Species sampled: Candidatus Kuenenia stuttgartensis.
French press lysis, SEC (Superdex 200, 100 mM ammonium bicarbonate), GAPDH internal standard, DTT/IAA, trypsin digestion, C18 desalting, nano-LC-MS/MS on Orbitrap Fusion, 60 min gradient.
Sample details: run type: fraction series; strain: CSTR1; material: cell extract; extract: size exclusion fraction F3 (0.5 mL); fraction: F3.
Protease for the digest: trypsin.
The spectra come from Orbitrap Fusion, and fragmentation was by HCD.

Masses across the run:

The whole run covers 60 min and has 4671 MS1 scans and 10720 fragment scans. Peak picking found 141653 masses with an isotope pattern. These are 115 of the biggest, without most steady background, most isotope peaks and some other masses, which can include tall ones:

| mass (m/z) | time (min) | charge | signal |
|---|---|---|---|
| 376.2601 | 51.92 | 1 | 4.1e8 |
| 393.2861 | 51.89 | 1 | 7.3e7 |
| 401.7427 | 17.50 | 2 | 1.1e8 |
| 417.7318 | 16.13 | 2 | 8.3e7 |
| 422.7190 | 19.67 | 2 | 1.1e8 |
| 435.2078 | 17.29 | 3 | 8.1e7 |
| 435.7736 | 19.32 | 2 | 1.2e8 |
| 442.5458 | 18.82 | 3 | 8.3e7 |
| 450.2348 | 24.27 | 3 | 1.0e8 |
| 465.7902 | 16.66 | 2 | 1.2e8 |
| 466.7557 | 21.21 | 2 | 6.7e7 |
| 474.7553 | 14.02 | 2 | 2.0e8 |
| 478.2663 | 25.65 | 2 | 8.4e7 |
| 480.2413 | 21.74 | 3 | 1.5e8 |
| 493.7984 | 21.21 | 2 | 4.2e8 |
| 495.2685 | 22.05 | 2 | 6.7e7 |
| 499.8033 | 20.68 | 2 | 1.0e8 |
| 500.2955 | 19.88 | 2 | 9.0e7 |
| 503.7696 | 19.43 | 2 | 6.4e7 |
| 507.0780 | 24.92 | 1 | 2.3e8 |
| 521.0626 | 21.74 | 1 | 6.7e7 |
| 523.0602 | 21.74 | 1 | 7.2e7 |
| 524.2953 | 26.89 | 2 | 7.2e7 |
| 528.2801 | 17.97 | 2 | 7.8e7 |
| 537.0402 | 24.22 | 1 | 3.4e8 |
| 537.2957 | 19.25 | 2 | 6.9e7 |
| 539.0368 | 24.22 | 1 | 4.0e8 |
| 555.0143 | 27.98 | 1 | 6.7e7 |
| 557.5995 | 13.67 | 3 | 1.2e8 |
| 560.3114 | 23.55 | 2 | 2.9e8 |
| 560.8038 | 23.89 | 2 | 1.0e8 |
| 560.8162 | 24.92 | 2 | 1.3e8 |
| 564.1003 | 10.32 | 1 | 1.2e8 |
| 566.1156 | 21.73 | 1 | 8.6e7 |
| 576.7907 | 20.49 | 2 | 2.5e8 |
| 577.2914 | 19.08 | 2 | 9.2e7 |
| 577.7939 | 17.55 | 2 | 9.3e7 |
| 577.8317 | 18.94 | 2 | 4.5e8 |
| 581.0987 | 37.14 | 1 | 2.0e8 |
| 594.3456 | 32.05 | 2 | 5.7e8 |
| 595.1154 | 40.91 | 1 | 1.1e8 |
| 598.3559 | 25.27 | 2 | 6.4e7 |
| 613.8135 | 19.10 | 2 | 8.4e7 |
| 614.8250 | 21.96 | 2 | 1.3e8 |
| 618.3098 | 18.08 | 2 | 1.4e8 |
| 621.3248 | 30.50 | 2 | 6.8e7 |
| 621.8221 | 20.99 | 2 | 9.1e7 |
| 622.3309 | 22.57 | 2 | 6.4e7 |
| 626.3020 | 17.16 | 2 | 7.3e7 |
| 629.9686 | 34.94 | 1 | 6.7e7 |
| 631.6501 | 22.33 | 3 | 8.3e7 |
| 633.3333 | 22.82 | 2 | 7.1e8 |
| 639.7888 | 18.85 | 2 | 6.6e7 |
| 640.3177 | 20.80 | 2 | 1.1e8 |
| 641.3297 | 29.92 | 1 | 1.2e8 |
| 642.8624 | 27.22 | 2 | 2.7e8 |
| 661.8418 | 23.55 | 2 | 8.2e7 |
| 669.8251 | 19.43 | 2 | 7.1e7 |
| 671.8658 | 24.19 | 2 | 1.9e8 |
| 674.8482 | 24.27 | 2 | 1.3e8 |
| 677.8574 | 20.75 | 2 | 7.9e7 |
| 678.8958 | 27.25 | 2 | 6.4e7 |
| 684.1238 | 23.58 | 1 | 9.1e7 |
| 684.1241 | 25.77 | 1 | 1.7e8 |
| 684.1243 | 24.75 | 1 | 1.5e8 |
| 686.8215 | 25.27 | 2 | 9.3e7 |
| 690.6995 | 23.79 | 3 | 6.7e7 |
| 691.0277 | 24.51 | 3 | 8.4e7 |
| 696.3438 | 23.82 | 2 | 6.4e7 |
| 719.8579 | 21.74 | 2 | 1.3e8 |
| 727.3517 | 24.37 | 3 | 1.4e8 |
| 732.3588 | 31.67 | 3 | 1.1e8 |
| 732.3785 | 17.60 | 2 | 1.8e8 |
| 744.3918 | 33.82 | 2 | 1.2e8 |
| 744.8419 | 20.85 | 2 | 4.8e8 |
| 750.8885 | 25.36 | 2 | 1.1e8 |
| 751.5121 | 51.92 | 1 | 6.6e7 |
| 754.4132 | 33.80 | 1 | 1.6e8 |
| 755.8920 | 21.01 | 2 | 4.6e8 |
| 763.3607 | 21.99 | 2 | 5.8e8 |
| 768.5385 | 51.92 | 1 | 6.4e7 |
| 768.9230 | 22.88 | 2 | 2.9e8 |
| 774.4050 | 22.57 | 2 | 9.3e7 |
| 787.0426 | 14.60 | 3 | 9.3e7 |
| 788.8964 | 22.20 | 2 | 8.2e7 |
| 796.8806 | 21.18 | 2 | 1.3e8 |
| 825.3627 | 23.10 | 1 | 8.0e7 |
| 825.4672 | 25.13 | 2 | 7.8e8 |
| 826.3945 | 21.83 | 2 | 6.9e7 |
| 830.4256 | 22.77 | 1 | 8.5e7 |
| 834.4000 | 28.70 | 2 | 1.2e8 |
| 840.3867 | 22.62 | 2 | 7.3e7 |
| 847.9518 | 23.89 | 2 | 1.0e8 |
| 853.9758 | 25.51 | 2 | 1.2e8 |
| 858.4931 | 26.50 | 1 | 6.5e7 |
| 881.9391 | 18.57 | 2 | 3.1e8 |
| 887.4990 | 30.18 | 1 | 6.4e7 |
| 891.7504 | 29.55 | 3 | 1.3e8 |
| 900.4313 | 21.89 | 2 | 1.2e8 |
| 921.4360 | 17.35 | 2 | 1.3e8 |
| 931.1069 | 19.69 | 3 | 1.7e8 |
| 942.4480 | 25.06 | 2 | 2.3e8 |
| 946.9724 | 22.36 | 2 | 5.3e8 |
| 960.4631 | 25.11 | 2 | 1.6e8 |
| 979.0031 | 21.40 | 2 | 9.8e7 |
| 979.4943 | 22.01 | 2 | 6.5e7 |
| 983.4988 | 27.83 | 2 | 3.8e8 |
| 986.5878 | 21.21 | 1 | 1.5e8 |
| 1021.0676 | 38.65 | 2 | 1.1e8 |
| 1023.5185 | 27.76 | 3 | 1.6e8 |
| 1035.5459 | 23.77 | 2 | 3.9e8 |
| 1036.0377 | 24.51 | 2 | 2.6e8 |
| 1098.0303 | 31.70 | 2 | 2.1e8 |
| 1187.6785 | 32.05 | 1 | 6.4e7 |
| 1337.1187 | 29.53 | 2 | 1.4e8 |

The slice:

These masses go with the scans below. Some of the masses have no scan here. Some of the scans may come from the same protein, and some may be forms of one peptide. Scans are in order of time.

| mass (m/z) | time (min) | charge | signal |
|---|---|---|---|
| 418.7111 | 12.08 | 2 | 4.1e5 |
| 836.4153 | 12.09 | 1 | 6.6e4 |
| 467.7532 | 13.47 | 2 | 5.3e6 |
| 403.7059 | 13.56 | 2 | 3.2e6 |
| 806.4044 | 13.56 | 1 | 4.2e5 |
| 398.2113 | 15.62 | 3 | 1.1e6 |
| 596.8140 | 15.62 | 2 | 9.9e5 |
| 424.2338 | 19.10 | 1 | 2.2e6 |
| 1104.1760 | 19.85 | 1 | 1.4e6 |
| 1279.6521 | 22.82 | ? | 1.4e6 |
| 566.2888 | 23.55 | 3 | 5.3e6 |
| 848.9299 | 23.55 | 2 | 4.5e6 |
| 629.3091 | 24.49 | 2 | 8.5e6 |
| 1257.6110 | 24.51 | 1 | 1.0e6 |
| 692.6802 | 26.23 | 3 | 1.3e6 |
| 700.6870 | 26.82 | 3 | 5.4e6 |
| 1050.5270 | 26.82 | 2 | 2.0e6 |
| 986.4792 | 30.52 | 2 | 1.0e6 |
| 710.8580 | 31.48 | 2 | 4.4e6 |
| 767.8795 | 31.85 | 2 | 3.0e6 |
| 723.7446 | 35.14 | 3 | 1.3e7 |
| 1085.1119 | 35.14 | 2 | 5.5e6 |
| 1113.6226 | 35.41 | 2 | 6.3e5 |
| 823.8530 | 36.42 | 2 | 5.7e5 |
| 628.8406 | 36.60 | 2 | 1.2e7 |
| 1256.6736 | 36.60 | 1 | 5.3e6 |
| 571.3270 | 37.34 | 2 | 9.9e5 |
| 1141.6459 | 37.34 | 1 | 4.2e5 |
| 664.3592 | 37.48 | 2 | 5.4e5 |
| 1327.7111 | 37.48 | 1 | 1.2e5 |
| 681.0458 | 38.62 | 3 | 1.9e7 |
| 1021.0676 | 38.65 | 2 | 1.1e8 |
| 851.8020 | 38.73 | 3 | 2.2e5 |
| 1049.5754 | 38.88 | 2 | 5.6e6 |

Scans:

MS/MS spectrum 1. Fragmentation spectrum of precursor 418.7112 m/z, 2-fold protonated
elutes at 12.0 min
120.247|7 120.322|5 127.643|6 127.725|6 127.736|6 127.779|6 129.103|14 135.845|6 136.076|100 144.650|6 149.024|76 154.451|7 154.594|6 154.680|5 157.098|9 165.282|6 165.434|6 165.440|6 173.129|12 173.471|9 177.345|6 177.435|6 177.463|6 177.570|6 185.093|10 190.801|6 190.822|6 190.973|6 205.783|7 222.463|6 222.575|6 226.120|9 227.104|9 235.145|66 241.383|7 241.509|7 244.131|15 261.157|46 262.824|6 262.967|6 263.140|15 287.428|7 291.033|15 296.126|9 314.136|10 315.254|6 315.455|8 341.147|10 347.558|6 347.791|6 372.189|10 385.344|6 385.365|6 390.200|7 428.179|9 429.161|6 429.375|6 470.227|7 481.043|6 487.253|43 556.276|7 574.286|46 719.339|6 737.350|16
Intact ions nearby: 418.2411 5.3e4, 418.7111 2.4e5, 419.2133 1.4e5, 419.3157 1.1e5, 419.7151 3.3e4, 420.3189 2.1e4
What each peak is:
261.157  y2 +NK
390.200  y3 +E
487.253  y4 +P
244.131  y4^2
574.286  y5 +S
737.350  y6 +Y
263.140  b2 +VY
129.103  y1-H2O
372.189  y3-H2O
470.227  y4-NH3
556.276  y5-H2O
719.339  y6-H2O
235.145  a2
157.098  internal SP-CO
185.093  internal SP
227.104  internal PE
296.126  internal SPE-H2O
314.136  internal SPE
341.147  internal PEN
428.179  internal SPEN
136.076  Imm-Y
Putative peptide: VYSPENK
Posterior probability: 99%
From: Putative hydroxylamine oxidoreductase hao (hao, Q1Q5N7, Kuenenia stuttgartiensis)

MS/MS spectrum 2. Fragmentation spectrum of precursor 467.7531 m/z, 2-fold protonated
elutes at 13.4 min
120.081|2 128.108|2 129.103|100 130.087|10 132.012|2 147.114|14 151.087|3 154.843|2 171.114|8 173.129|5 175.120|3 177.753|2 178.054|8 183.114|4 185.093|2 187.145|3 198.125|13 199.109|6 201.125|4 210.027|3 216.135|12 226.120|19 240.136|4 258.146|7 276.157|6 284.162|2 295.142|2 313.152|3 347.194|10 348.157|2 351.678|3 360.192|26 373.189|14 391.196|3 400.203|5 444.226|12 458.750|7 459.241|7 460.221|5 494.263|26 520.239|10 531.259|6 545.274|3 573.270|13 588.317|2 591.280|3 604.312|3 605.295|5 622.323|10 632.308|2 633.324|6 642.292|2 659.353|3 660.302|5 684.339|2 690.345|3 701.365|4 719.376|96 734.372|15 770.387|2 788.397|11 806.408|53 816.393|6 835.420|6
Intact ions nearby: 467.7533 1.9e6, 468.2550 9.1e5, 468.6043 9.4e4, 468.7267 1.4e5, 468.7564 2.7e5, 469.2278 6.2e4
What each peak is:
147.114  y1 +K
276.157  y2 +E
347.194  y3 +A
494.263  y4 +F
622.323  y5 +Q
719.376  y6 +P
360.192  y6^2
806.408  y7 +S
216.135  b2 +KS
588.317  b5 +PQF
659.353  b6 +A
788.397  b7 +E
129.103  y1-H2O
130.087  y1-NH3
258.146  y2-H2O
604.312  y5-H2O
605.295  y5-NH3
701.365  y6-H2O
351.678  y6-NH3^2
198.125  b2-H2O
199.109  b2-NH3
770.387  b7-H2O
458.750  p-H2O^2
459.241  p-NH3^2
185.093  internal SP
226.120  internal PQ
295.142  internal SPQ-H2O
313.152  internal SPQ
348.157  internal FAE
373.189  internal PQF
444.226  internal PQFA
460.221  internal SPQF
573.270  internal PQFAE
120.081  Imm-F
Putative peptide: KSPQFAEK
Posterior probability: 99%
From: Putative hydroxylamine oxidoreductase hao (hao, Q1Q5N7, Kuenenia stuttgartiensis)

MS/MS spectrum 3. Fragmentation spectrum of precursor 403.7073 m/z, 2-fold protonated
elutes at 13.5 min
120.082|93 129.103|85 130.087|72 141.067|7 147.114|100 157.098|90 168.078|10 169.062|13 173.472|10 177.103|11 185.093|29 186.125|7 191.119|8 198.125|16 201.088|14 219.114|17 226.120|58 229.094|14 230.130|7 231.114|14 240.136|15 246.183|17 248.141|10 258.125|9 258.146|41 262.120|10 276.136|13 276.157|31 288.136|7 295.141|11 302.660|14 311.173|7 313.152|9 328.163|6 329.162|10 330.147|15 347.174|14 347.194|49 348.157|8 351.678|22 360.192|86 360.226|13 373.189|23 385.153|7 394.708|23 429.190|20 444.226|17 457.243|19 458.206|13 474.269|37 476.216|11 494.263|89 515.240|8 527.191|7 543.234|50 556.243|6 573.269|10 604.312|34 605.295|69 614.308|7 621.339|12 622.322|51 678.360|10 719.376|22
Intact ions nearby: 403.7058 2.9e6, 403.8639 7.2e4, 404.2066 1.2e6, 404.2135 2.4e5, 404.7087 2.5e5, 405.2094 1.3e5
Compared with scan 2, this peptide measures about 128.09 Da lighter. Shared peaks include scan 2's y1, y2, y3, y4, y5, y6 and y6^2.
What each peak is:
147.114  y1 +K
276.157  y2 +E
347.194  y3 +A
494.263  y4 +F
622.322  y5 +Q
719.376  y6 +P
360.192  y6^2
185.093  b2 +SP
313.152  b3 +Q
129.103  y1-H2O
130.087  y1-NH3
258.146  y2-H2O
604.312  y5-H2O
605.295  y5-NH3
302.660  y5-H2O^2
351.678  y6-NH3^2
295.141  b3-H2O
157.098  a2
191.119  internal FA-CO
198.125  internal PQ-CO
201.088  internal AE
219.114  internal FA
226.120  internal PQ
248.141  internal QF-CO
276.136  internal QF
330.147  internal FAE-H2O
347.174  internal QFA
348.157  internal FAE
373.189  internal PQF
444.226  internal PQFA
476.216  internal QFAE
573.269  internal PQFAE
120.082  Imm-F
Putative peptide: SPQFAEK
Posterior probability: 99%
From: Putative hydroxylamine oxidoreductase hao (hao, Q1Q5N7, Kuenenia stuttgartiensis)

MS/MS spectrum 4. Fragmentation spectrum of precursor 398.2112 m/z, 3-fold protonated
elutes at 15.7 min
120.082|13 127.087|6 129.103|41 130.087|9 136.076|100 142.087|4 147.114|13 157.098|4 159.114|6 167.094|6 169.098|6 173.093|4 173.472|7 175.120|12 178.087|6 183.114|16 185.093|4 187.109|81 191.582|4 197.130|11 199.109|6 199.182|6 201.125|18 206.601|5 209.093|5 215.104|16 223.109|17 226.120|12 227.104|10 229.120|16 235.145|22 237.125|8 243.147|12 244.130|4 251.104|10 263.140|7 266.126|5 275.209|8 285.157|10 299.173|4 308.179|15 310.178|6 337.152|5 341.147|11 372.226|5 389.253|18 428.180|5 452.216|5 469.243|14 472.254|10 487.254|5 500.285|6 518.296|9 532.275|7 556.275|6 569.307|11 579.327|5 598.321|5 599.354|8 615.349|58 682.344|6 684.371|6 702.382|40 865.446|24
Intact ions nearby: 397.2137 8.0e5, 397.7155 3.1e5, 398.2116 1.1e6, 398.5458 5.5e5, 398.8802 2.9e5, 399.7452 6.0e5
What each peak is:
147.114  y1 +K
275.209  y2 +K
389.253  y3 +N
518.296  y4 +E
615.349  y5 +P
308.179  y5^2
702.382  y6 +S
865.446  y7 +Y
229.120  b2 +LD
129.103  y1-H2O
130.087  y1-NH3
372.226  y3-NH3
500.285  y4-H2O
598.321  y5-NH3
299.173  y5-H2O^2
684.371  y6-H2O
310.178  b3-H2O
201.125  a2
157.098  internal SP-CO
185.093  internal SP
187.109  internal DV-CO
199.109  internal PE-CO
209.093  internal PE-H2O
215.104  internal DV
223.109  internal YS-CO
227.104  internal PE
235.145  internal VY-CO
243.147  internal NK
251.104  internal YS
263.140  internal VY
341.147  internal PEN
428.180  internal SPEN
469.243  internal PENK
136.076  Imm-Y
Putative peptide: LDVYSPENKK
Posterior probability: 99%
From: Putative hydroxylamine oxidoreductase hao (hao, Q1Q5N7, Kuenenia stuttgartiensis)

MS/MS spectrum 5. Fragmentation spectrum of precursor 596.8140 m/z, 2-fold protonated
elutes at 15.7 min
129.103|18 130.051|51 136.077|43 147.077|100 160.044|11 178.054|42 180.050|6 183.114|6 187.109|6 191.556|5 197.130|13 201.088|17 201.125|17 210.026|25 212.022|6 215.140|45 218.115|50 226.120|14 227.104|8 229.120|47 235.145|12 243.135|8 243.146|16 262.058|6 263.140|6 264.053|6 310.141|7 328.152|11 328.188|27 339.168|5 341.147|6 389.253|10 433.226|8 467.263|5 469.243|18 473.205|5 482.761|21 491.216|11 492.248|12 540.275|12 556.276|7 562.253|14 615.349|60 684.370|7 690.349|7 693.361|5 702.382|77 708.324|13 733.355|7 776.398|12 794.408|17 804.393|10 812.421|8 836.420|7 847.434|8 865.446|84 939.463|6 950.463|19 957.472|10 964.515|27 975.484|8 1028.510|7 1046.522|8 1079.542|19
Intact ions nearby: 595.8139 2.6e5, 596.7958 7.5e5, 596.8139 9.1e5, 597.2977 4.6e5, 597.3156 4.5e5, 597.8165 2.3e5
Same neutral mass as scan 4, in a different charge state and at about the same time. The peaks in common include that scan's b2, y3, y5, y6 and y7.
What each peak is:
389.253  y3 +NKK
615.349  y5 +PE
702.382  y6 +S
865.446  y7 +Y
433.226  y7^2
964.515  y8 +V
482.761  y8^2
1079.542  y9 +D
540.275  y9^2
229.120  b2 +LD
328.188  b3 +V
1046.522  b9
129.103  y1-H2O
684.370  y6-H2O
847.434  y7-H2O
1028.510  b9-H2O
201.125  a2
227.104  internal PE
235.145  internal VY-CO
243.146  internal NK
263.140  internal VY
341.147  internal PEN
469.243  internal PENK
136.077  Imm-Y
Putative peptide: LDVYSPENKK
Posterior probability: 99%
From: Putative hydroxylamine oxidoreductase hao (hao, Q1Q5N7, Kuenenia stuttgartiensis)

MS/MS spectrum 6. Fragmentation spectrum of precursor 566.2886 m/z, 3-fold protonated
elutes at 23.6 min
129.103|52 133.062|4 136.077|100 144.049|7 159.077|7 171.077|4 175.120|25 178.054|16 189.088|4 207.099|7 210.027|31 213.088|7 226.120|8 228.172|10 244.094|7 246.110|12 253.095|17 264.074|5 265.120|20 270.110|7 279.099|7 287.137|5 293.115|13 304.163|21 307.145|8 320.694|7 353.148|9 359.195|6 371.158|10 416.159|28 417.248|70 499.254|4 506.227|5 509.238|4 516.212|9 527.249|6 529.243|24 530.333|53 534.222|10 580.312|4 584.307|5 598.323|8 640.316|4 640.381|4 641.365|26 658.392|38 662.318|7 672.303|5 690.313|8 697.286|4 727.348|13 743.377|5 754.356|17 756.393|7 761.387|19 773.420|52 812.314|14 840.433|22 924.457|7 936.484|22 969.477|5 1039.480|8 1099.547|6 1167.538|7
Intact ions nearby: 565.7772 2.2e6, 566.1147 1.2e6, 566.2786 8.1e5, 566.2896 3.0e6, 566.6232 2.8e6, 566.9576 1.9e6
What each peak is:
175.120  y1 +R
304.163  y2 +E
417.248  y3 +L
530.333  y4 +L
658.392  y5 +Q
773.420  y6 +D
936.484  y7 +Y
1099.547  y8 +Y
228.172  b2 +VK
598.323  b6
761.387  b7 +Y
924.457  b8 +Y
1039.480  b9 +D
1167.538  b10 +Q
287.137  y2-NH3
640.381  y5-H2O
641.365  y5-NH3
320.694  y5-H2O^2
756.393  y6-NH3
580.312  b6-H2O
743.377  b7-H2O
159.077  internal GT
213.088  internal PD
244.094  internal DQ
265.120  internal TY
270.110  internal PDG
279.099  internal YD
371.158  internal PDGT
534.222  internal PDGTY
697.286  internal PDGTYY
136.077  Imm-Y
Putative peptide: VKPDGTYYDQLLER
Posterior probability: 98%
From: Putative hydroxylamine oxidoreductase hao (hao, Q1Q5N7, Kuenenia stuttgartiensis)

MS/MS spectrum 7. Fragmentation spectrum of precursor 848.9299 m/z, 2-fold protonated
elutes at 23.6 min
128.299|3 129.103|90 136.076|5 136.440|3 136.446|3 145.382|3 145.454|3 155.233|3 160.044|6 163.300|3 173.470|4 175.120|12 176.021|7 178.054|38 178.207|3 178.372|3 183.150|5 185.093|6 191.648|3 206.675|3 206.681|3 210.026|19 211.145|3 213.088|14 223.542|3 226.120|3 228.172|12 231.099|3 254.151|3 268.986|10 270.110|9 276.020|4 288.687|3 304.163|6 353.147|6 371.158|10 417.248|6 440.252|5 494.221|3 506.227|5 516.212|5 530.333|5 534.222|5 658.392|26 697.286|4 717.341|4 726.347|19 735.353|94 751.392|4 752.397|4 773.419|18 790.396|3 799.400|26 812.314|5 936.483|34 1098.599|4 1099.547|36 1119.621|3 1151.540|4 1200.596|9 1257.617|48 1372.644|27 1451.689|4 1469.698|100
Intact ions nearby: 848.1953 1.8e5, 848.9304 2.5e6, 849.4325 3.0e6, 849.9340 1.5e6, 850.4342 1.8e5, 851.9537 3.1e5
Same neutral mass as scan 6, at another charge and at about the same time. The peaks in common include scan 6's y1, y2, y3, y4, y5, y6, y7 and y8.
What each peak is:
175.120  y1 +R
304.163  y2 +E
417.248  y3 +L
530.333  y4 +L
658.392  y5 +Q
773.419  y6 +D
936.483  y7 +Y
1099.547  y8 +Y
1200.596  y9 +T
1257.617  y10 +G
1372.644  y11 +D
1469.698  y12 +P
735.353  y12^2
799.400  y13^2 +K
228.172  b2 +VK
440.252  b4 +PD
1451.689  y12-H2O
726.347  y12-H2O^2
790.396  y13-H2O^2
211.145  b2-NH3
185.093  internal PD-CO
213.088  internal PD
270.110  internal PDG
371.158  internal PDGT
534.222  internal PDGTY
697.286  internal PDGTYY
136.076  Imm-Y
Putative peptide: VKPDGTYYDQLLER
Posterior probability: 99%
From: Putative hydroxylamine oxidoreductase hao (hao, Q1Q5N7, Kuenenia stuttgartiensis)

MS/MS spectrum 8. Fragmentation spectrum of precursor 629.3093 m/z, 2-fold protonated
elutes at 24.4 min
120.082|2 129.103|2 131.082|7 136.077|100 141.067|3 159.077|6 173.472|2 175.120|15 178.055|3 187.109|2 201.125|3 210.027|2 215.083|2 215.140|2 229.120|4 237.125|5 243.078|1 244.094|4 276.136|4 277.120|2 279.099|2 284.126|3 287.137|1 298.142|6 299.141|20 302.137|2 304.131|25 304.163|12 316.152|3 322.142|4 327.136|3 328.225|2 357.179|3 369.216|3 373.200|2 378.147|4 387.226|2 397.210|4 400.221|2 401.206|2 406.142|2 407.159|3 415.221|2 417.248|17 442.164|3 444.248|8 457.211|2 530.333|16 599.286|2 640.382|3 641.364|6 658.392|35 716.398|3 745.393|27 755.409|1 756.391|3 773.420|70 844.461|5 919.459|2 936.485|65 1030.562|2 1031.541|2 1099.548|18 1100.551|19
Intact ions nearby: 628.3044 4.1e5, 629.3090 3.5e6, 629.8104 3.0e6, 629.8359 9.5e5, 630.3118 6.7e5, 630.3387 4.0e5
Relative to scan 6, the neutral mass is about 439.24 Da lighter. Shared peaks include scan 6's y1, y2, y3, y4, y5, y6, y7 and y8. Moved by the same mass: that scan's b6 to 159.077 (b2 here), b7 to 322.142 (b3 here).
What each peak is:
175.120  y1 +R
304.163  y2 +E
417.248  y3 +L
530.333  y4 +L
658.392  y5 +Q
773.420  y6 +D
936.485  y7 +Y
1099.548  y8 +Y
159.077  b2 +GT
322.142  b3 +Y
287.137  y2-NH3
400.221  y3-NH3
640.382  y5-H2O
641.364  y5-NH3
755.409  y6-H2O
756.391  y6-NH3
919.459  y7-NH3
141.067  b2-H2O
304.131  b3-H2O
131.082  a2
244.094  internal DQ
279.099  internal YD
299.141  internal YY-CO
327.136  internal YY
357.179  internal DQL
407.159  internal YDQ
442.164  internal YYD
136.077  Imm-Y
1100.551  y8 isotope
Putative peptide: GTYYDQLLER
Posterior probability: 99%
From: Putative hydroxylamine oxidoreductase hao (hao, Q1Q5N7, Kuenenia stuttgartiensis)

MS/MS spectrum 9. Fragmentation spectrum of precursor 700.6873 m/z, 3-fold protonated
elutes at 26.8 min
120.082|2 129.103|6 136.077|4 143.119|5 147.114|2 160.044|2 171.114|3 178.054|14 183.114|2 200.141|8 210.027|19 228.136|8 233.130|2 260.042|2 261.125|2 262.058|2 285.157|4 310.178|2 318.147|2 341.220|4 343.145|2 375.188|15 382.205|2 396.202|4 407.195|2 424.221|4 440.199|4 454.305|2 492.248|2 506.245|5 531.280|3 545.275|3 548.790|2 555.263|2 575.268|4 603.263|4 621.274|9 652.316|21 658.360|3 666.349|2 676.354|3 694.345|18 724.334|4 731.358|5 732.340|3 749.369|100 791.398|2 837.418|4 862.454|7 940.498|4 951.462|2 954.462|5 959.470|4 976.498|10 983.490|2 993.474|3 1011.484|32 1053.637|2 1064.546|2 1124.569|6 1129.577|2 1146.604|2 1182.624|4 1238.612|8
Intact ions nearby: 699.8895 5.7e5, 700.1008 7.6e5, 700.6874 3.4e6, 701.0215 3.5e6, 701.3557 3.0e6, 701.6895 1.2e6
What each peak is:
147.114  y1 +K
310.178  y2 +Y
424.221  y3 +N
555.263  y4 +M
652.316  y5 +P
749.369  y6 +P
375.188  y6^2
862.454  y7 +L
976.498  y8 +N
1146.604  y10 +GI
531.280  b5
694.345  b6 +Y
791.398  b7 +P
396.202  b7^2
954.462  b8 +Y
1011.484  b9 +G
506.245  b9^2
1124.569  b10 +I
1238.612  b11 +N
676.354  b12^2 +L
129.103  y1-H2O
407.195  y3-NH3
318.147  y5-NH3^2
732.340  y6-NH3
959.470  y8-NH3
1129.577  y10-NH3
993.474  b9-H2O
666.349  a6
983.490  a9
143.119  internal GI-CO
171.114  internal GI
200.141  internal IN-CO
228.136  internal IN
233.130  internal YP-CO
261.125  internal YP
285.157  internal GIN
341.220  internal INL
343.145  internal PMN
440.199  internal PPMN
545.275  internal PYGIN
603.263  internal PPMNY
658.360  internal PYGINL
136.077  Imm-Y
Putative peptide: SSLKDYPYGINLPPMNYK
Posterior probability: 99%
From: Putative hydroxylamine oxidoreductase hao (hao, Q1Q5N7, Kuenenia stuttgartiensis)

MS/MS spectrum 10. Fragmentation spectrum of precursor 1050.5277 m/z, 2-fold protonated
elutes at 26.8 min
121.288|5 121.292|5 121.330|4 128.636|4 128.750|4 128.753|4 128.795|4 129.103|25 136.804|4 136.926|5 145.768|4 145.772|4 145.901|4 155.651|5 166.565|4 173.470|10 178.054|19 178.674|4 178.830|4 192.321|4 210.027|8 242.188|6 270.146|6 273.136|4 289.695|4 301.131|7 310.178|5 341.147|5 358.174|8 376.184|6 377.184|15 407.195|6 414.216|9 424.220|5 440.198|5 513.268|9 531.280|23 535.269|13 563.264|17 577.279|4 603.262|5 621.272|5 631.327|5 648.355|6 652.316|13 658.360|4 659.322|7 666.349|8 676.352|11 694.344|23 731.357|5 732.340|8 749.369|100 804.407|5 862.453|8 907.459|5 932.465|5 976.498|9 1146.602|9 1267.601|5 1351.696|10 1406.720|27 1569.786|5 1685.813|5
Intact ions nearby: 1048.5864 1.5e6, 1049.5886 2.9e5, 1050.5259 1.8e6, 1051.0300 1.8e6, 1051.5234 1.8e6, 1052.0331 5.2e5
Same neutral mass as scan 9, at another charge and at about the same time. The peaks in common include scan 9's b12^2, y2, y3, y5, y6, y7, y8 and y10.
What each peak is:
310.178  y2 +YK
424.220  y3 +N
652.316  y5 +PM
749.369  y6 +P
862.453  y7 +L
976.498  y8 +N
1146.602  y10 +GI
1406.720  y12 +PY
1569.786  y13 +Y
531.280  b5
694.344  b6 +Y
1351.696  b12
676.352  b12^2
129.103  y1-H2O
407.195  y3-NH3
732.340  y6-NH3
270.146  b3-H2O
513.268  b5-H2O
666.349  a6
242.188  internal LK
440.198  internal PPMN
603.262  internal PPMNY
658.360  internal PYGINL
Putative peptide: SSLKDYPYGINLPPMNYK
Posterior probability: 99%
From: Putative hydroxylamine oxidoreductase hao (hao, Q1Q5N7, Kuenenia stuttgartiensis)

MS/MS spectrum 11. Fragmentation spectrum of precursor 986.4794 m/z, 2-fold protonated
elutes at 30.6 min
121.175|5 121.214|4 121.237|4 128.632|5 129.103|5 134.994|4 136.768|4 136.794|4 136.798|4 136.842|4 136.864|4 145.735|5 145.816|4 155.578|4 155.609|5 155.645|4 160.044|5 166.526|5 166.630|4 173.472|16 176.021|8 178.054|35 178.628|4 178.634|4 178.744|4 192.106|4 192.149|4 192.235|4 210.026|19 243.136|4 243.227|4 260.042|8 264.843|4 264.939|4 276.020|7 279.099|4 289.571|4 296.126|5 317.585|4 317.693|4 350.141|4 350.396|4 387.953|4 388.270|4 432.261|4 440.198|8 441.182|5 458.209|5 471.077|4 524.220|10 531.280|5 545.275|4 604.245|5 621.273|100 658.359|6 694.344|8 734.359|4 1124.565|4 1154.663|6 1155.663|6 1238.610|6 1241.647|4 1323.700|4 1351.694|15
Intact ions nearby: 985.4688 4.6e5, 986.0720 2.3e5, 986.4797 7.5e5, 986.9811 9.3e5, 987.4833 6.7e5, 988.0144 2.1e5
Compared with scan 9, the neutral mass is about 128.10 Da lighter. Recurring here: scan 9's b5, b6, b10 and b11. Moved by the same mass: scan 9's y3 to 296.126 (y2 here), y5 to 524.220 (y4 here), y6 to 621.273 (y5 here), y7 to 734.359 (y6 here).
What each peak is:
296.126  y2 +NY
524.220  y4 +PM
621.273  y5 +P
734.359  y6 +L
531.280  b5
694.344  b6 +Y
1124.565  b10
1238.610  b11 +N
1351.694  b12 +L
279.099  y2-NH3
604.245  y5-NH3
1323.700  a12
440.198  internal PPMN
545.275  internal PYGIN
658.359  internal PYGINL
Putative peptide: SSLKDYPYGINLPPMNY
Posterior probability: 90%
From: Putative hydroxylamine oxidoreductase hao (hao, Q1Q5N7, Kuenenia stuttgartiensis)

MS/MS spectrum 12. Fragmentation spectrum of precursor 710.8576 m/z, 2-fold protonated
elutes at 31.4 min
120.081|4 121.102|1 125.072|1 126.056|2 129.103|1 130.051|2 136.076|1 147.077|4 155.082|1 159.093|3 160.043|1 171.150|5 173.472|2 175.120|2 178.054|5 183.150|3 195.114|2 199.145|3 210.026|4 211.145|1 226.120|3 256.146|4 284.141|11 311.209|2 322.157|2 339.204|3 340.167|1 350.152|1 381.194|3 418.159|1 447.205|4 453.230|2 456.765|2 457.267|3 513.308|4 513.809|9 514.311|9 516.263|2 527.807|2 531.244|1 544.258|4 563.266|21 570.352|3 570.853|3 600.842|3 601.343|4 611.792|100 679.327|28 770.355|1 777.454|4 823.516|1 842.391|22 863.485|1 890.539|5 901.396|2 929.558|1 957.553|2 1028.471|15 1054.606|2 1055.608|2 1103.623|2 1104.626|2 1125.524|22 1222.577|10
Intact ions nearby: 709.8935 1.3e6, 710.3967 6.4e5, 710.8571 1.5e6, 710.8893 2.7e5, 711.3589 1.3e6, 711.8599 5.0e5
What each peak is:
175.120  y1 +R
453.230  y3 +MF
679.327  y5 +PE
340.167  y5^2
842.391  y6 +Y
1028.471  y7 +W
1125.524  y8 +P
563.266  y8^2
1222.577  y9 +P
611.792  y9^2
199.145  b2 +VV
171.150  a2
195.114  internal PP
256.146  internal PW-CO
284.141  internal PW
322.157  internal WY-CO
350.152  internal WY
381.194  internal PPW
447.205  internal PWY
544.258  internal PPWY
770.355  internal PPWYPE
120.081  Imm-F
136.076  Imm-Y
159.093  Imm-W
Putative peptide: VVPPWYPEMFR
Posterior probability: 99%
From: Putative hydroxylamine oxidoreductase hao (hao, Q1Q5N7, Kuenenia stuttgartiensis)

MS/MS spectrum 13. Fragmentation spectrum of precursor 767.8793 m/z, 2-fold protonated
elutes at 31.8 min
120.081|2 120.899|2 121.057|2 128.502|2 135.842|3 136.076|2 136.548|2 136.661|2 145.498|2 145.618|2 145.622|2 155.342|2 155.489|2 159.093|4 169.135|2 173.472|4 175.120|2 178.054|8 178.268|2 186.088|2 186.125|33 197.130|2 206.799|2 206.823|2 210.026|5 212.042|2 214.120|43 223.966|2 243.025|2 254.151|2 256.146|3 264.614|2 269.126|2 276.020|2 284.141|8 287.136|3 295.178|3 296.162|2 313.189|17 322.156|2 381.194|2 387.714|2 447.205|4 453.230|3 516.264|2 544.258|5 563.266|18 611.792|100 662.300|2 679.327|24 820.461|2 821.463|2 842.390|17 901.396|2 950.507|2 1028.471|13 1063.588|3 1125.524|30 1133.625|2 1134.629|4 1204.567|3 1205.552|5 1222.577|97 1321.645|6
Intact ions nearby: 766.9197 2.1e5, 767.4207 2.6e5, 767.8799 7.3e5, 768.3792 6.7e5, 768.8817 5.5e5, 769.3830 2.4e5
Compared with scan 12, this peptide measures about 114.04 Da heavier. The peaks in common include that scan's y3, y5, y6, y7, y8, y8^2, y9 and y9^2. Moved by the same mass: that scan's b2 to 313.189 (b3 here).
What each peak is:
175.120  y1 +R
453.230  y3 +MF
679.327  y5 +PE
842.390  y6 +Y
1028.471  y7 +W
1125.524  y8 +P
563.266  y8^2
1222.577  y9 +P
611.792  y9^2
1321.645  y10 +V
214.120  b2 +NV
313.189  b3 +V
662.300  y5-NH3
1204.567  y9-H2O
1205.552  y9-NH3
295.178  b3-H2O
296.162  b3-NH3
186.125  a2
169.135  internal VP-CO
197.130  internal VP
256.146  internal PW-CO
284.141  internal PW
381.194  internal PPW
447.205  internal PWY
544.258  internal PPWY
120.081  Imm-F
136.076  Imm-Y
159.093  Imm-W
Putative peptide: NVVPPWYPEMFR
Posterior probability: 99%
From: Putative hydroxylamine oxidoreductase hao (hao, Q1Q5N7, Kuenenia stuttgartiensis)

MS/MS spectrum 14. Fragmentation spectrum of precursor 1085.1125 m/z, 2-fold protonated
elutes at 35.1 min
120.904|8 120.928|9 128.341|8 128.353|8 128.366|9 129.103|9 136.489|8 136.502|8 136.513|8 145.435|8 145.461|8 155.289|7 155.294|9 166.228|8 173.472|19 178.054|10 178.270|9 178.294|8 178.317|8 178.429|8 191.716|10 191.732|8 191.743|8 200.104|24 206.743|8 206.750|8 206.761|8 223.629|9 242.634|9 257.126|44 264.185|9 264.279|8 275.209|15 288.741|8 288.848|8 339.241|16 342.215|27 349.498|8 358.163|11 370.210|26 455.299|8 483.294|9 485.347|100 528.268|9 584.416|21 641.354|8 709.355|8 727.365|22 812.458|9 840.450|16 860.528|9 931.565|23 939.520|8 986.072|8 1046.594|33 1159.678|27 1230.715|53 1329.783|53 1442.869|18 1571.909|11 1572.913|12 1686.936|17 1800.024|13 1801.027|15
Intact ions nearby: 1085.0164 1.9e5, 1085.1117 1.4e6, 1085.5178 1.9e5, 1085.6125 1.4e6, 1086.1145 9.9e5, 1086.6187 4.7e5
What each peak is:
275.209  y2 +KK
485.347  y4 +PI
584.416  y5 +V
860.528  y7 +FE
931.565  y8 +A
1046.594  y9 +D
1159.678  y10 +L
1230.715  y11 +A
1329.783  y12 +V
1442.869  y13 +I
1571.909  y14 +E
1686.936  y15 +D
1800.024  y16 +L
200.104  b2 +AQ
257.126  b3 +G
370.210  b4 +I
483.294  b5 +L
727.365  b7 +DE
840.450  b8 +I
939.520  b9 +V
129.103  y1-H2O
709.355  b7-H2O
342.215  a4
455.299  a5
812.458  a8
339.241  internal PIK
358.163  internal LDE
1572.913  y14 isotope
1801.027  y16 isotope
Putative peptide: AQGILDEIVALDAFEVPIKK
Posterior probability: 99%
From: Putative hydroxylamine oxidoreductase hao (hao, Q1Q5N7, Kuenenia stuttgartiensis)

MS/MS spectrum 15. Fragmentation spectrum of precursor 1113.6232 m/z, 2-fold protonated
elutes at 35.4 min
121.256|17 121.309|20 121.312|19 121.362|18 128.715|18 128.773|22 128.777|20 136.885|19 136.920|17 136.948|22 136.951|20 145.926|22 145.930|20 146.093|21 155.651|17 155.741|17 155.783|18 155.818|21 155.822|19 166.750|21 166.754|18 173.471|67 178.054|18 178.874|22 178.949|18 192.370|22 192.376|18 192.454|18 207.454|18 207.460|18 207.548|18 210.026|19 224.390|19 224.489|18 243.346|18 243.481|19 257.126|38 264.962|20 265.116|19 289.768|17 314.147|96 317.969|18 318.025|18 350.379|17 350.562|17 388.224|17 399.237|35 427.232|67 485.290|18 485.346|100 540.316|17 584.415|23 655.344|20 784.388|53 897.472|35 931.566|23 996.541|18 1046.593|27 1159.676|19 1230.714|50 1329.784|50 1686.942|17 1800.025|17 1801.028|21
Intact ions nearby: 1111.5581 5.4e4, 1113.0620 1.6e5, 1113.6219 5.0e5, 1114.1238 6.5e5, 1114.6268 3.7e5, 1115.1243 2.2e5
Relative to scan 14, the neutral mass is about 57.02 Da heavier. Shared peaks include that scan's y5, y8, y9, y10, y11, y12, y15 and y16. Shifted by that mass: that scan's b2 to 257.126, b3 to 314.147, b4 to 427.232, b5 to 540.316, b7 to 784.388.
What each peak is:
485.346  y4
584.415  y5 +V
931.566  y8 +AFE
1046.593  y9 +D
1159.676  y10 +L
1230.714  y11 +A
1329.784  y12 +V
1686.942  y15 +DEI
1800.025  y16 +L
257.126  b2 +(+57.02)-AQ
314.147  b3 +G
427.232  b4 +I
540.316  b5 +L
655.344  b6 +D
784.388  b7 +E
897.472  b8 +I
996.541  b9 +V
399.237  a4
1801.028  y16 isotope
Putative peptide: (+57.02)-AQGILDEIVALDAFEVPIKK
Posterior probability: 75%
From: Putative hydroxylamine oxidoreductase hao (hao, Q1Q5N7, Kuenenia stuttgartiensis), if the peptide is right

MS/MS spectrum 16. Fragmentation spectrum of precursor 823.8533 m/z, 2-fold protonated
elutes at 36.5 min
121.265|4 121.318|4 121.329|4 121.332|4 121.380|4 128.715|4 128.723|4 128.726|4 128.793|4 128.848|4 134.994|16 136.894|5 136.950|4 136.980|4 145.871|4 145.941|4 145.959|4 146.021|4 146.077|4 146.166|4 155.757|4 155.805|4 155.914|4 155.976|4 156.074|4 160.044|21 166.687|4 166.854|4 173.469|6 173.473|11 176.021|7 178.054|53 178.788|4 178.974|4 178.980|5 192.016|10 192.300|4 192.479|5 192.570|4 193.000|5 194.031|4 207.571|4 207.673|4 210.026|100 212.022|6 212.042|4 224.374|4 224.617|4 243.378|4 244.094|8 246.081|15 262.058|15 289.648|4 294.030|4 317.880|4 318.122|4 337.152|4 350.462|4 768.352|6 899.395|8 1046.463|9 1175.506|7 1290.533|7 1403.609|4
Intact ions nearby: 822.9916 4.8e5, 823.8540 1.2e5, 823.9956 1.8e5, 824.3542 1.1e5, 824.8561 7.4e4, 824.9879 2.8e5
What each peak is:
768.352  y5
899.395  y6 +M
1046.463  y7 +F
1175.506  y8 +E
1290.533  y9 +D
1403.609  y10 +L
244.094  b2 +EN
Putative peptide: ENLDEFMFEMWR
Posterior probability: 85%
From: Putative hydroxylamine oxidoreductase hao (hao, Q1Q5N7, Kuenenia stuttgartiensis)

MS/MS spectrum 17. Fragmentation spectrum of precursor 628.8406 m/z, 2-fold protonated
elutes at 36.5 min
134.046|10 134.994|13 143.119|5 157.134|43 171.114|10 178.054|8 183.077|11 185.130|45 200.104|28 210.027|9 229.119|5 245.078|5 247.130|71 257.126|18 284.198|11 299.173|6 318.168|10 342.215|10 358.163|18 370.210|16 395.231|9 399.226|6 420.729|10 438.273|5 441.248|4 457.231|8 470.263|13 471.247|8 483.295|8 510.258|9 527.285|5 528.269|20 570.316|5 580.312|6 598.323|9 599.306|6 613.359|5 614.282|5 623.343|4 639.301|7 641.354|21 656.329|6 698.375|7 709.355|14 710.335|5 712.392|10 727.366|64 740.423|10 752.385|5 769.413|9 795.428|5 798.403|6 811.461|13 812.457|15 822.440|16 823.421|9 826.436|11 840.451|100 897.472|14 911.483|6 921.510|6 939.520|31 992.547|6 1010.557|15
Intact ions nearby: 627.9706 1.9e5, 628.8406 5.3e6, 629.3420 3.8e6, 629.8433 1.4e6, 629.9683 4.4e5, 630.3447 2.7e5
Against scan 14, this peptide measures about 912.54 Da lighter. The peaks in common include scan 14's b2, b3, b4, b5, b7, b8 and b9. Shifted by that mass: scan 14's y9 to 134.046 (y1 here), y10 to 247.130 (y2 here), y11 to 318.168 (y3 here).
What each peak is:
134.046  y1 +D
247.130  y2 +L
318.168  y3 +A
200.104  b2 +AQ
257.126  b3 +G
370.210  b4 +I
483.295  b5 +L
598.323  b6 +D
727.366  b7 +E
840.451  b8 +I
939.520  b9 +V
1010.557  b10 +A
229.119  y2-H2O
399.226  y4-H2O
641.354  y6-H2O
183.077  b2-NH3
580.312  b6-H2O
709.355  b7-H2O
710.335  b7-NH3
822.440  b8-H2O
823.421  b8-NH3
921.510  b9-H2O
992.547  b10-H2O
342.215  a4
812.457  a8
143.119  internal GI-CO
157.134  internal AL-CO
171.114  internal GI
185.130  internal AL
245.078  internal DE
284.198  internal GIL
299.173  internal QGI
358.163  internal LDE
457.231  internal DEIV
471.247  internal ILDE
Putative peptide: AQGILDEIVALD
Posterior probability: 99%
From: Putative hydroxylamine oxidoreductase hao (hao, Q1Q5N7, Kuenenia stuttgartiensis)

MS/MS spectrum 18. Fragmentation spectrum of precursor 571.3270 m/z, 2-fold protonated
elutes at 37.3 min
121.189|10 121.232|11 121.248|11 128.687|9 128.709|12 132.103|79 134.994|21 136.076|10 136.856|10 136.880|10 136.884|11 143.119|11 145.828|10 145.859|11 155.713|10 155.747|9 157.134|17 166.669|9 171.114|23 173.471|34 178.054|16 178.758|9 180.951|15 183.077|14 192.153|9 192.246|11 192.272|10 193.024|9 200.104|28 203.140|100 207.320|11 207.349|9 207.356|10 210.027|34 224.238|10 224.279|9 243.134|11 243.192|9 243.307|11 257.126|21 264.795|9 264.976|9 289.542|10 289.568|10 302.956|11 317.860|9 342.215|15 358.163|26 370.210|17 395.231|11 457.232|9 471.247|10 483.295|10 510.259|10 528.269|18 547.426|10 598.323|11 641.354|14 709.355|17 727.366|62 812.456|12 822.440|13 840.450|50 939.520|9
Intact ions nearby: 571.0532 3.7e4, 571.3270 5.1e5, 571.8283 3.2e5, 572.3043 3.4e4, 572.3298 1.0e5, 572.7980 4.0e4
Compared with scan 17, the neutral mass is about 115.03 Da lighter. Recurring here: scan 17's b2, b3, b4, b5, b6, b7, b8 and b9. Moved by the same mass: that scan's y2 to 132.103 (y1 here), y3 to 203.140 (y2 here).
What each peak is:
132.103  y1 +L
203.140  y2 +A
200.104  b2 +AQ
257.126  b3 +G
370.210  b4 +I
483.295  b5 +L
598.323  b6 +D
727.366  b7 +E
840.450  b8 +I
939.520  b9 +V
641.354  y6-H2O
183.077  b2-NH3
709.355  b7-H2O
822.440  b8-H2O
342.215  a4
812.456  a8
143.119  internal GI-CO
171.114  internal GI
243.134  internal EI
358.163  internal LDE
457.232  internal DEIV
471.247  internal ILDE
Putative peptide: AQGILDEIVAL
Posterior probability: 99%
From: Putative hydroxylamine oxidoreductase hao (hao, Q1Q5N7, Kuenenia stuttgartiensis)

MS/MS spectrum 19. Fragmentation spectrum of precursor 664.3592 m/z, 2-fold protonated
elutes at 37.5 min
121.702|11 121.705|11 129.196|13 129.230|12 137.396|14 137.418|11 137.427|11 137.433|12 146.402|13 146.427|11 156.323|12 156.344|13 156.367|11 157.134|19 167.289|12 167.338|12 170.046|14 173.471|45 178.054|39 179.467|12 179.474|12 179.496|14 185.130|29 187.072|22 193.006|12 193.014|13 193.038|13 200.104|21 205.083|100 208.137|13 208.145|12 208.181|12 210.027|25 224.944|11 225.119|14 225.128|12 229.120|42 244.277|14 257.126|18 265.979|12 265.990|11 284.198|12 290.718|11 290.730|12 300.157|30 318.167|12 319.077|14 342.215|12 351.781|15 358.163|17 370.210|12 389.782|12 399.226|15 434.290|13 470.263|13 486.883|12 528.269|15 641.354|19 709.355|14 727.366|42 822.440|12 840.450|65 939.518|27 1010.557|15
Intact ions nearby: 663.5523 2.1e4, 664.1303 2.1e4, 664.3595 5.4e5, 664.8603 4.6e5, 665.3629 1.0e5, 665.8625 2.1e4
Relative to scan 17, the neutral mass is about 71.04 Da heavier. The peaks in common include that scan's b2, b3, b4, b7, b8, b9 and b10. Moved by the same mass: that scan's y1 to 205.083 (y2 here), y2 to 318.167 (y3 here).
What each peak is:
205.083  y2 +DA
318.167  y3 +L
200.104  b2 +AQ
257.126  b3 +G
370.210  b4 +I
727.366  b7 +LDE
840.450  b8 +I
939.518  b9 +V
1010.557  b10 +A
187.072  y2-H2O
300.157  y3-H2O
470.263  y5-H2O
709.355  b7-H2O
822.440  b8-H2O
342.215  a4
284.198  internal GIL
358.163  internal LDE
399.226  internal GILD
Putative peptide: AQGILDEIVALDA
Posterior probability: 99%
From: Putative hydroxylamine oxidoreductase hao (hao, Q1Q5N7, Kuenenia stuttgartiensis)

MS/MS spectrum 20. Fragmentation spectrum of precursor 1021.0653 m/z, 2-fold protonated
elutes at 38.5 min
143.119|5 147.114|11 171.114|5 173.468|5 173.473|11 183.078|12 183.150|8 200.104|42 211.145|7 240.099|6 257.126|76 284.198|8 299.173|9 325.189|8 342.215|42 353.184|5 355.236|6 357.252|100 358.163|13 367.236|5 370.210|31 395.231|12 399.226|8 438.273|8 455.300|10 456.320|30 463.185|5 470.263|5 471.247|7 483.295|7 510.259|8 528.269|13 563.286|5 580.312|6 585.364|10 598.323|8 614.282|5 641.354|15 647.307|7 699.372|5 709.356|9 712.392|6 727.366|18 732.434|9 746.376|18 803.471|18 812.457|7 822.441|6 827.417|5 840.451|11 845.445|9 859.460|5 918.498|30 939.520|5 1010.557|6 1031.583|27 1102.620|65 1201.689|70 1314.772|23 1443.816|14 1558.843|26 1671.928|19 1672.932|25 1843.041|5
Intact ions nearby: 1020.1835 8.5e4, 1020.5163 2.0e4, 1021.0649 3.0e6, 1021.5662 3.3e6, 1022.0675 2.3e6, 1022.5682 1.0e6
Compared with scan 14, this peptide measures about 128.09 Da lighter. Shared peaks include scan 14's b2, b3, b4, b5, b7, b8 and b9. Shifted by that mass: scan 14's y2 to 147.114 (y1 here), y4 to 357.252 (y3 here), y5 to 456.320 (y4 here), y7 to 732.434 (y6 here), y8 to 803.471 (y7 here).
What each peak is:
147.114  y1 +K
357.252  y3 +PI
456.320  y4 +V
585.364  y5 +E
732.434  y6 +F
803.471  y7 +A
918.498  y8 +D
1031.583  y9 +L
1102.620  y10 +A
1201.689  y11 +V
1314.772  y12 +I
1443.816  y13 +E
1558.843  y14 +D
1671.928  y15 +L
200.104  b2 +AQ
257.126  b3 +G
370.210  b4 +I
483.295  b5 +L
598.323  b6 +D
727.366  b7 +E
840.451  b8 +I
939.520  b9 +V
1010.557  b10 +A
183.078  b2-NH3
240.099  b3-NH3
353.184  b4-NH3
580.312  b6-H2O
709.356  b7-H2O
822.441  b8-H2O
342.215  a4
455.300  a5
699.372  a7
812.457  a8
143.119  internal GI-CO
171.114  internal GI
183.150  internal PI-CO
211.145  internal PI
284.198  internal GIL
299.173  internal QGI
358.163  internal LDE
399.226  internal GILD
463.185  internal DAFE
471.247  internal ILDE
1672.932  y15 isotope
Putative peptide: AQGILDEIVALDAFEVPIK
Posterior probability: 99%
From: Putative hydroxylamine oxidoreductase hao (hao, Q1Q5N7, Kuenenia stuttgartiensis)

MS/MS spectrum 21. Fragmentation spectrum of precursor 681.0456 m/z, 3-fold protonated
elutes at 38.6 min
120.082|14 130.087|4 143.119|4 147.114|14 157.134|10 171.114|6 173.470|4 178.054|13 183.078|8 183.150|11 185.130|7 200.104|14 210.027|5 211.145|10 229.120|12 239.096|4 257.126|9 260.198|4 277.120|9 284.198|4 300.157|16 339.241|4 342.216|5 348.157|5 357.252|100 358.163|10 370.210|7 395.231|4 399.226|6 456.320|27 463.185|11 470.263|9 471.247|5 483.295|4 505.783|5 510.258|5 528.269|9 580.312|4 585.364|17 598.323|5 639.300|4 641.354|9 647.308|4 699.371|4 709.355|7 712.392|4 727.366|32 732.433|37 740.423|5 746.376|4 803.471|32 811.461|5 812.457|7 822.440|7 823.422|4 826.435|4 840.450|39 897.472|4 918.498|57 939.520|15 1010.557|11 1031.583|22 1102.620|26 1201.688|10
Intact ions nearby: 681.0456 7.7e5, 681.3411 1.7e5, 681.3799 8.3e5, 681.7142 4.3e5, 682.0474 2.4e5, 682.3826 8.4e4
Same neutral mass as scan 20, in a different charge state and at about the same time. Recurring here: scan 20's y4, y5, y6, y7, y8, y9, y10 and y11.
What each peak is:
147.114  y1 +K
260.198  y2 +I
357.252  y3 +P
456.320  y4 +V
585.364  y5 +E
732.433  y6 +F
803.471  y7 +A
918.498  y8 +D
1031.583  y9 +L
1102.620  y10 +A
1201.688  y11 +V
200.104  b2 +AQ
257.126  b3 +G
370.210  b4 +I
483.295  b5 +L
598.323  b6 +D
727.366  b7 +E
840.450  b8 +I
939.520  b9 +V
1010.557  b10 +A
130.087  y1-NH3
339.241  y3-H2O
183.078  b2-NH3
580.312  b6-H2O
709.355  b7-H2O
822.440  b8-H2O
823.422  b8-NH3
342.216  a4
699.371  a7
812.457  a8
143.119  internal GI-CO
157.134  internal AL-CO
171.114  internal GI
183.150  internal PI-CO
185.130  internal AL
211.145  internal PI
229.120  internal LD
277.120  internal FE
284.198  internal GIL
300.157  internal ALD
348.157  internal AFE
358.163  internal LDE
399.226  internal GILD
463.185  internal DAFE
471.247  internal ILDE
120.082  Imm-F
Putative peptide: AQGILDEIVALDAFEVPIK
Posterior probability: 99%
From: Putative hydroxylamine oxidoreductase hao (hao, Q1Q5N7, Kuenenia stuttgartiensis)

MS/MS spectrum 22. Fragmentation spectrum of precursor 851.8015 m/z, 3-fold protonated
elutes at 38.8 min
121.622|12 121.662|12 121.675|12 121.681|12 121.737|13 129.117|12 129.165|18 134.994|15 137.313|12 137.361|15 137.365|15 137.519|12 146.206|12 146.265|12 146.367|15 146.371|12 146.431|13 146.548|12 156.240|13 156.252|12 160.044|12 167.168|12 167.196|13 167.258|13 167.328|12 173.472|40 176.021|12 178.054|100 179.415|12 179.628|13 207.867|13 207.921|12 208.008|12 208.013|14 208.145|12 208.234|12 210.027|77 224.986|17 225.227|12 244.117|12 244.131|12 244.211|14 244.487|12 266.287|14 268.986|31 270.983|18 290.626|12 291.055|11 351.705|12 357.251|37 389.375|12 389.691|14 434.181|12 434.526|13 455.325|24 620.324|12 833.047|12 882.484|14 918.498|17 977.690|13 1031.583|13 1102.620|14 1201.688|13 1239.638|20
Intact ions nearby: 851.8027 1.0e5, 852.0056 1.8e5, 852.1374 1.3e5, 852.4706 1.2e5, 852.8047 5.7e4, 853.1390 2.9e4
Against scan 20, this peptide measures about 512.27 Da heavier. Shared peaks include that scan's y3, y8, y9, y10 and y11. Moved by the same mass: that scan's b4 to 882.484 (b8 here), b7 to 1239.638 (b11 here).
What each peak is:
357.251  y3 +PIK
918.498  y8
1031.583  y9 +L
1102.620  y10 +A
1201.688  y11 +V
882.484  b8
1239.638  b11 +LDE
620.324  b11^2
Putative peptide: LQDRAQGILDEIVALDAFEVPIK
Posterior probability: 90%
From: Putative hydroxylamine oxidoreductase hao (hao, Q1Q5N7, Kuenenia stuttgartiensis)

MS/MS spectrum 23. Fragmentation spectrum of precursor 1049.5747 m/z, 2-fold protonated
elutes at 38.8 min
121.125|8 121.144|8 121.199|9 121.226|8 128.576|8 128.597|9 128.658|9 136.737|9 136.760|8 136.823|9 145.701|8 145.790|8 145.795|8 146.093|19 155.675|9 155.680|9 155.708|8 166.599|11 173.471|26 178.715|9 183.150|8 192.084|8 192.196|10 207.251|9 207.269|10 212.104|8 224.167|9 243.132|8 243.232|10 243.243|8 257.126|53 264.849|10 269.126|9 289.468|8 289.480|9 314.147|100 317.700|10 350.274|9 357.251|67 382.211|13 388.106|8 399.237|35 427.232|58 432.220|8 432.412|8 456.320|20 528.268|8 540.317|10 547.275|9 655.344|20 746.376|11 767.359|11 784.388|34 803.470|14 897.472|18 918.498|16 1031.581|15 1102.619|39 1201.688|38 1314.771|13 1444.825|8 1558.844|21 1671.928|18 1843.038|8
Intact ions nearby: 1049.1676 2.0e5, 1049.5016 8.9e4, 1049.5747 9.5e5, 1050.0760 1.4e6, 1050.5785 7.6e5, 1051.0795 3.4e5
Compared with scan 20, this peptide measures about 57.02 Da heavier. Shared peaks include scan 20's y7, y8, y9, y10, y11, y12, y14 and y15. Moved by the same mass: scan 20's b2 to 257.126, b3 to 314.147, b4 to 427.232, b5 to 540.317, b6 to 655.344.
What each peak is:
357.251  y3 +PIK
456.320  y4 +V
803.470  y7 +AFE
918.498  y8 +D
1031.581  y9 +L
1102.619  y10 +A
1201.688  y11 +V
1314.771  y12 +I
1558.844  y14 +DE
1671.928  y15 +L
257.126  b2 +(+57.02)-AQ
314.147  b3 +G
427.232  b4 +I
540.317  b5 +L
655.344  b6 +D
784.388  b7 +E
897.472  b8 +I
767.359  b7-NH3
399.237  a4
Putative peptide: (+57.02)-AQGILDEIVALDAFEVPIK
Posterior probability: 75%
From: Putative hydroxylamine oxidoreductase hao (hao, Q1Q5N7, Kuenenia stuttgartiensis), if the peptide is right

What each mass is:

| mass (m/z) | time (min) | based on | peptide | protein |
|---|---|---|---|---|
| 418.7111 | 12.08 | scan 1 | VYSPENK | hao |
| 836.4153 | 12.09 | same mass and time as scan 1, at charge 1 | VYSPENK | hao |
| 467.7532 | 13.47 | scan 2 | KSPQFAEK | hao |
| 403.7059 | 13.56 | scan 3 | SPQFAEK | hao |
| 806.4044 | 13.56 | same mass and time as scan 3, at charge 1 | SPQFAEK | hao |
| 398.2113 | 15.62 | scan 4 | LDVYSPENKK | hao |
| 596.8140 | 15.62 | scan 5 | LDVYSPENKK | hao |
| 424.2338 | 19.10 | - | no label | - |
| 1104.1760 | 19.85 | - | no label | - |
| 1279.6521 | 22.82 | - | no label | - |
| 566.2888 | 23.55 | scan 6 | VKPDGTYYDQLLER | hao |
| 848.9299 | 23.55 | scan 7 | VKPDGTYYDQLLER | hao |
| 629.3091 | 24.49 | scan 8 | GTYYDQLLER | hao |
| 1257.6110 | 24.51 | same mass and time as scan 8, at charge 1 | GTYYDQLLER | hao |
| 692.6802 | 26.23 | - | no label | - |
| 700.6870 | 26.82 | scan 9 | SSLKDYPYGINLPPMNYK | hao |
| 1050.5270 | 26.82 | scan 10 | SSLKDYPYGINLPPMNYK | hao |
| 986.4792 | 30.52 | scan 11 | SSLKDYPYGINLPPMNY | hao |
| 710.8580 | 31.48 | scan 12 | VVPPWYPEMFR | hao |
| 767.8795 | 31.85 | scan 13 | NVVPPWYPEMFR | hao |
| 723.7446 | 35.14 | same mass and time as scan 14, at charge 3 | AQGILDEIVALDAFEVPIKK | hao |
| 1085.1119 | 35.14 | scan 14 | AQGILDEIVALDAFEVPIKK | hao |
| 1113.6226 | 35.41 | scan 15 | (+57.02)-AQGILDEIVALDAFEVPIKK (uncertain) | hao, if the peptide is right |
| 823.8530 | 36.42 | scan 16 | ENLDEFMFEMWR | hao |
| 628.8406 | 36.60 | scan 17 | AQGILDEIVALD | hao |
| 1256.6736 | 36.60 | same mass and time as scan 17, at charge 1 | AQGILDEIVALD | hao |
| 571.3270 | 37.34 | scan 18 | AQGILDEIVAL | hao |
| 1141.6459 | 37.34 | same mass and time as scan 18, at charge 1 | AQGILDEIVAL | hao |
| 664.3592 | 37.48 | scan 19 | AQGILDEIVALDA | hao |
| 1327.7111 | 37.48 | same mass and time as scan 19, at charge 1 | AQGILDEIVALDA | hao |
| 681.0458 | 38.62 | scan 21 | AQGILDEIVALDAFEVPIK | hao |
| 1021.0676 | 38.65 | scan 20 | AQGILDEIVALDAFEVPIK | hao |
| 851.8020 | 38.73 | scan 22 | LQDRAQGILDEIVALDAFEVPIK | hao |
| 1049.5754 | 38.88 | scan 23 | (+57.02)-AQGILDEIVALDAFEVPIK (uncertain) | hao, if the peptide is right |

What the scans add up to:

- Scans 1, 2, 3, 4, 5, 6, 7, 8, 9, 10, 11, 12, 13, 14, 16, 17, 18, 19, 20, 21 and 22: 17 peptides of Putative hydroxylamine oxidoreductase hao (hao, Q1Q5N7, Kuenenia stuttgartiensis). These scans cover residues 92-105, 136-143, 208-219, 345-372 and 395-430 of its 584 residues. Scans 15 and 23 may belong here too.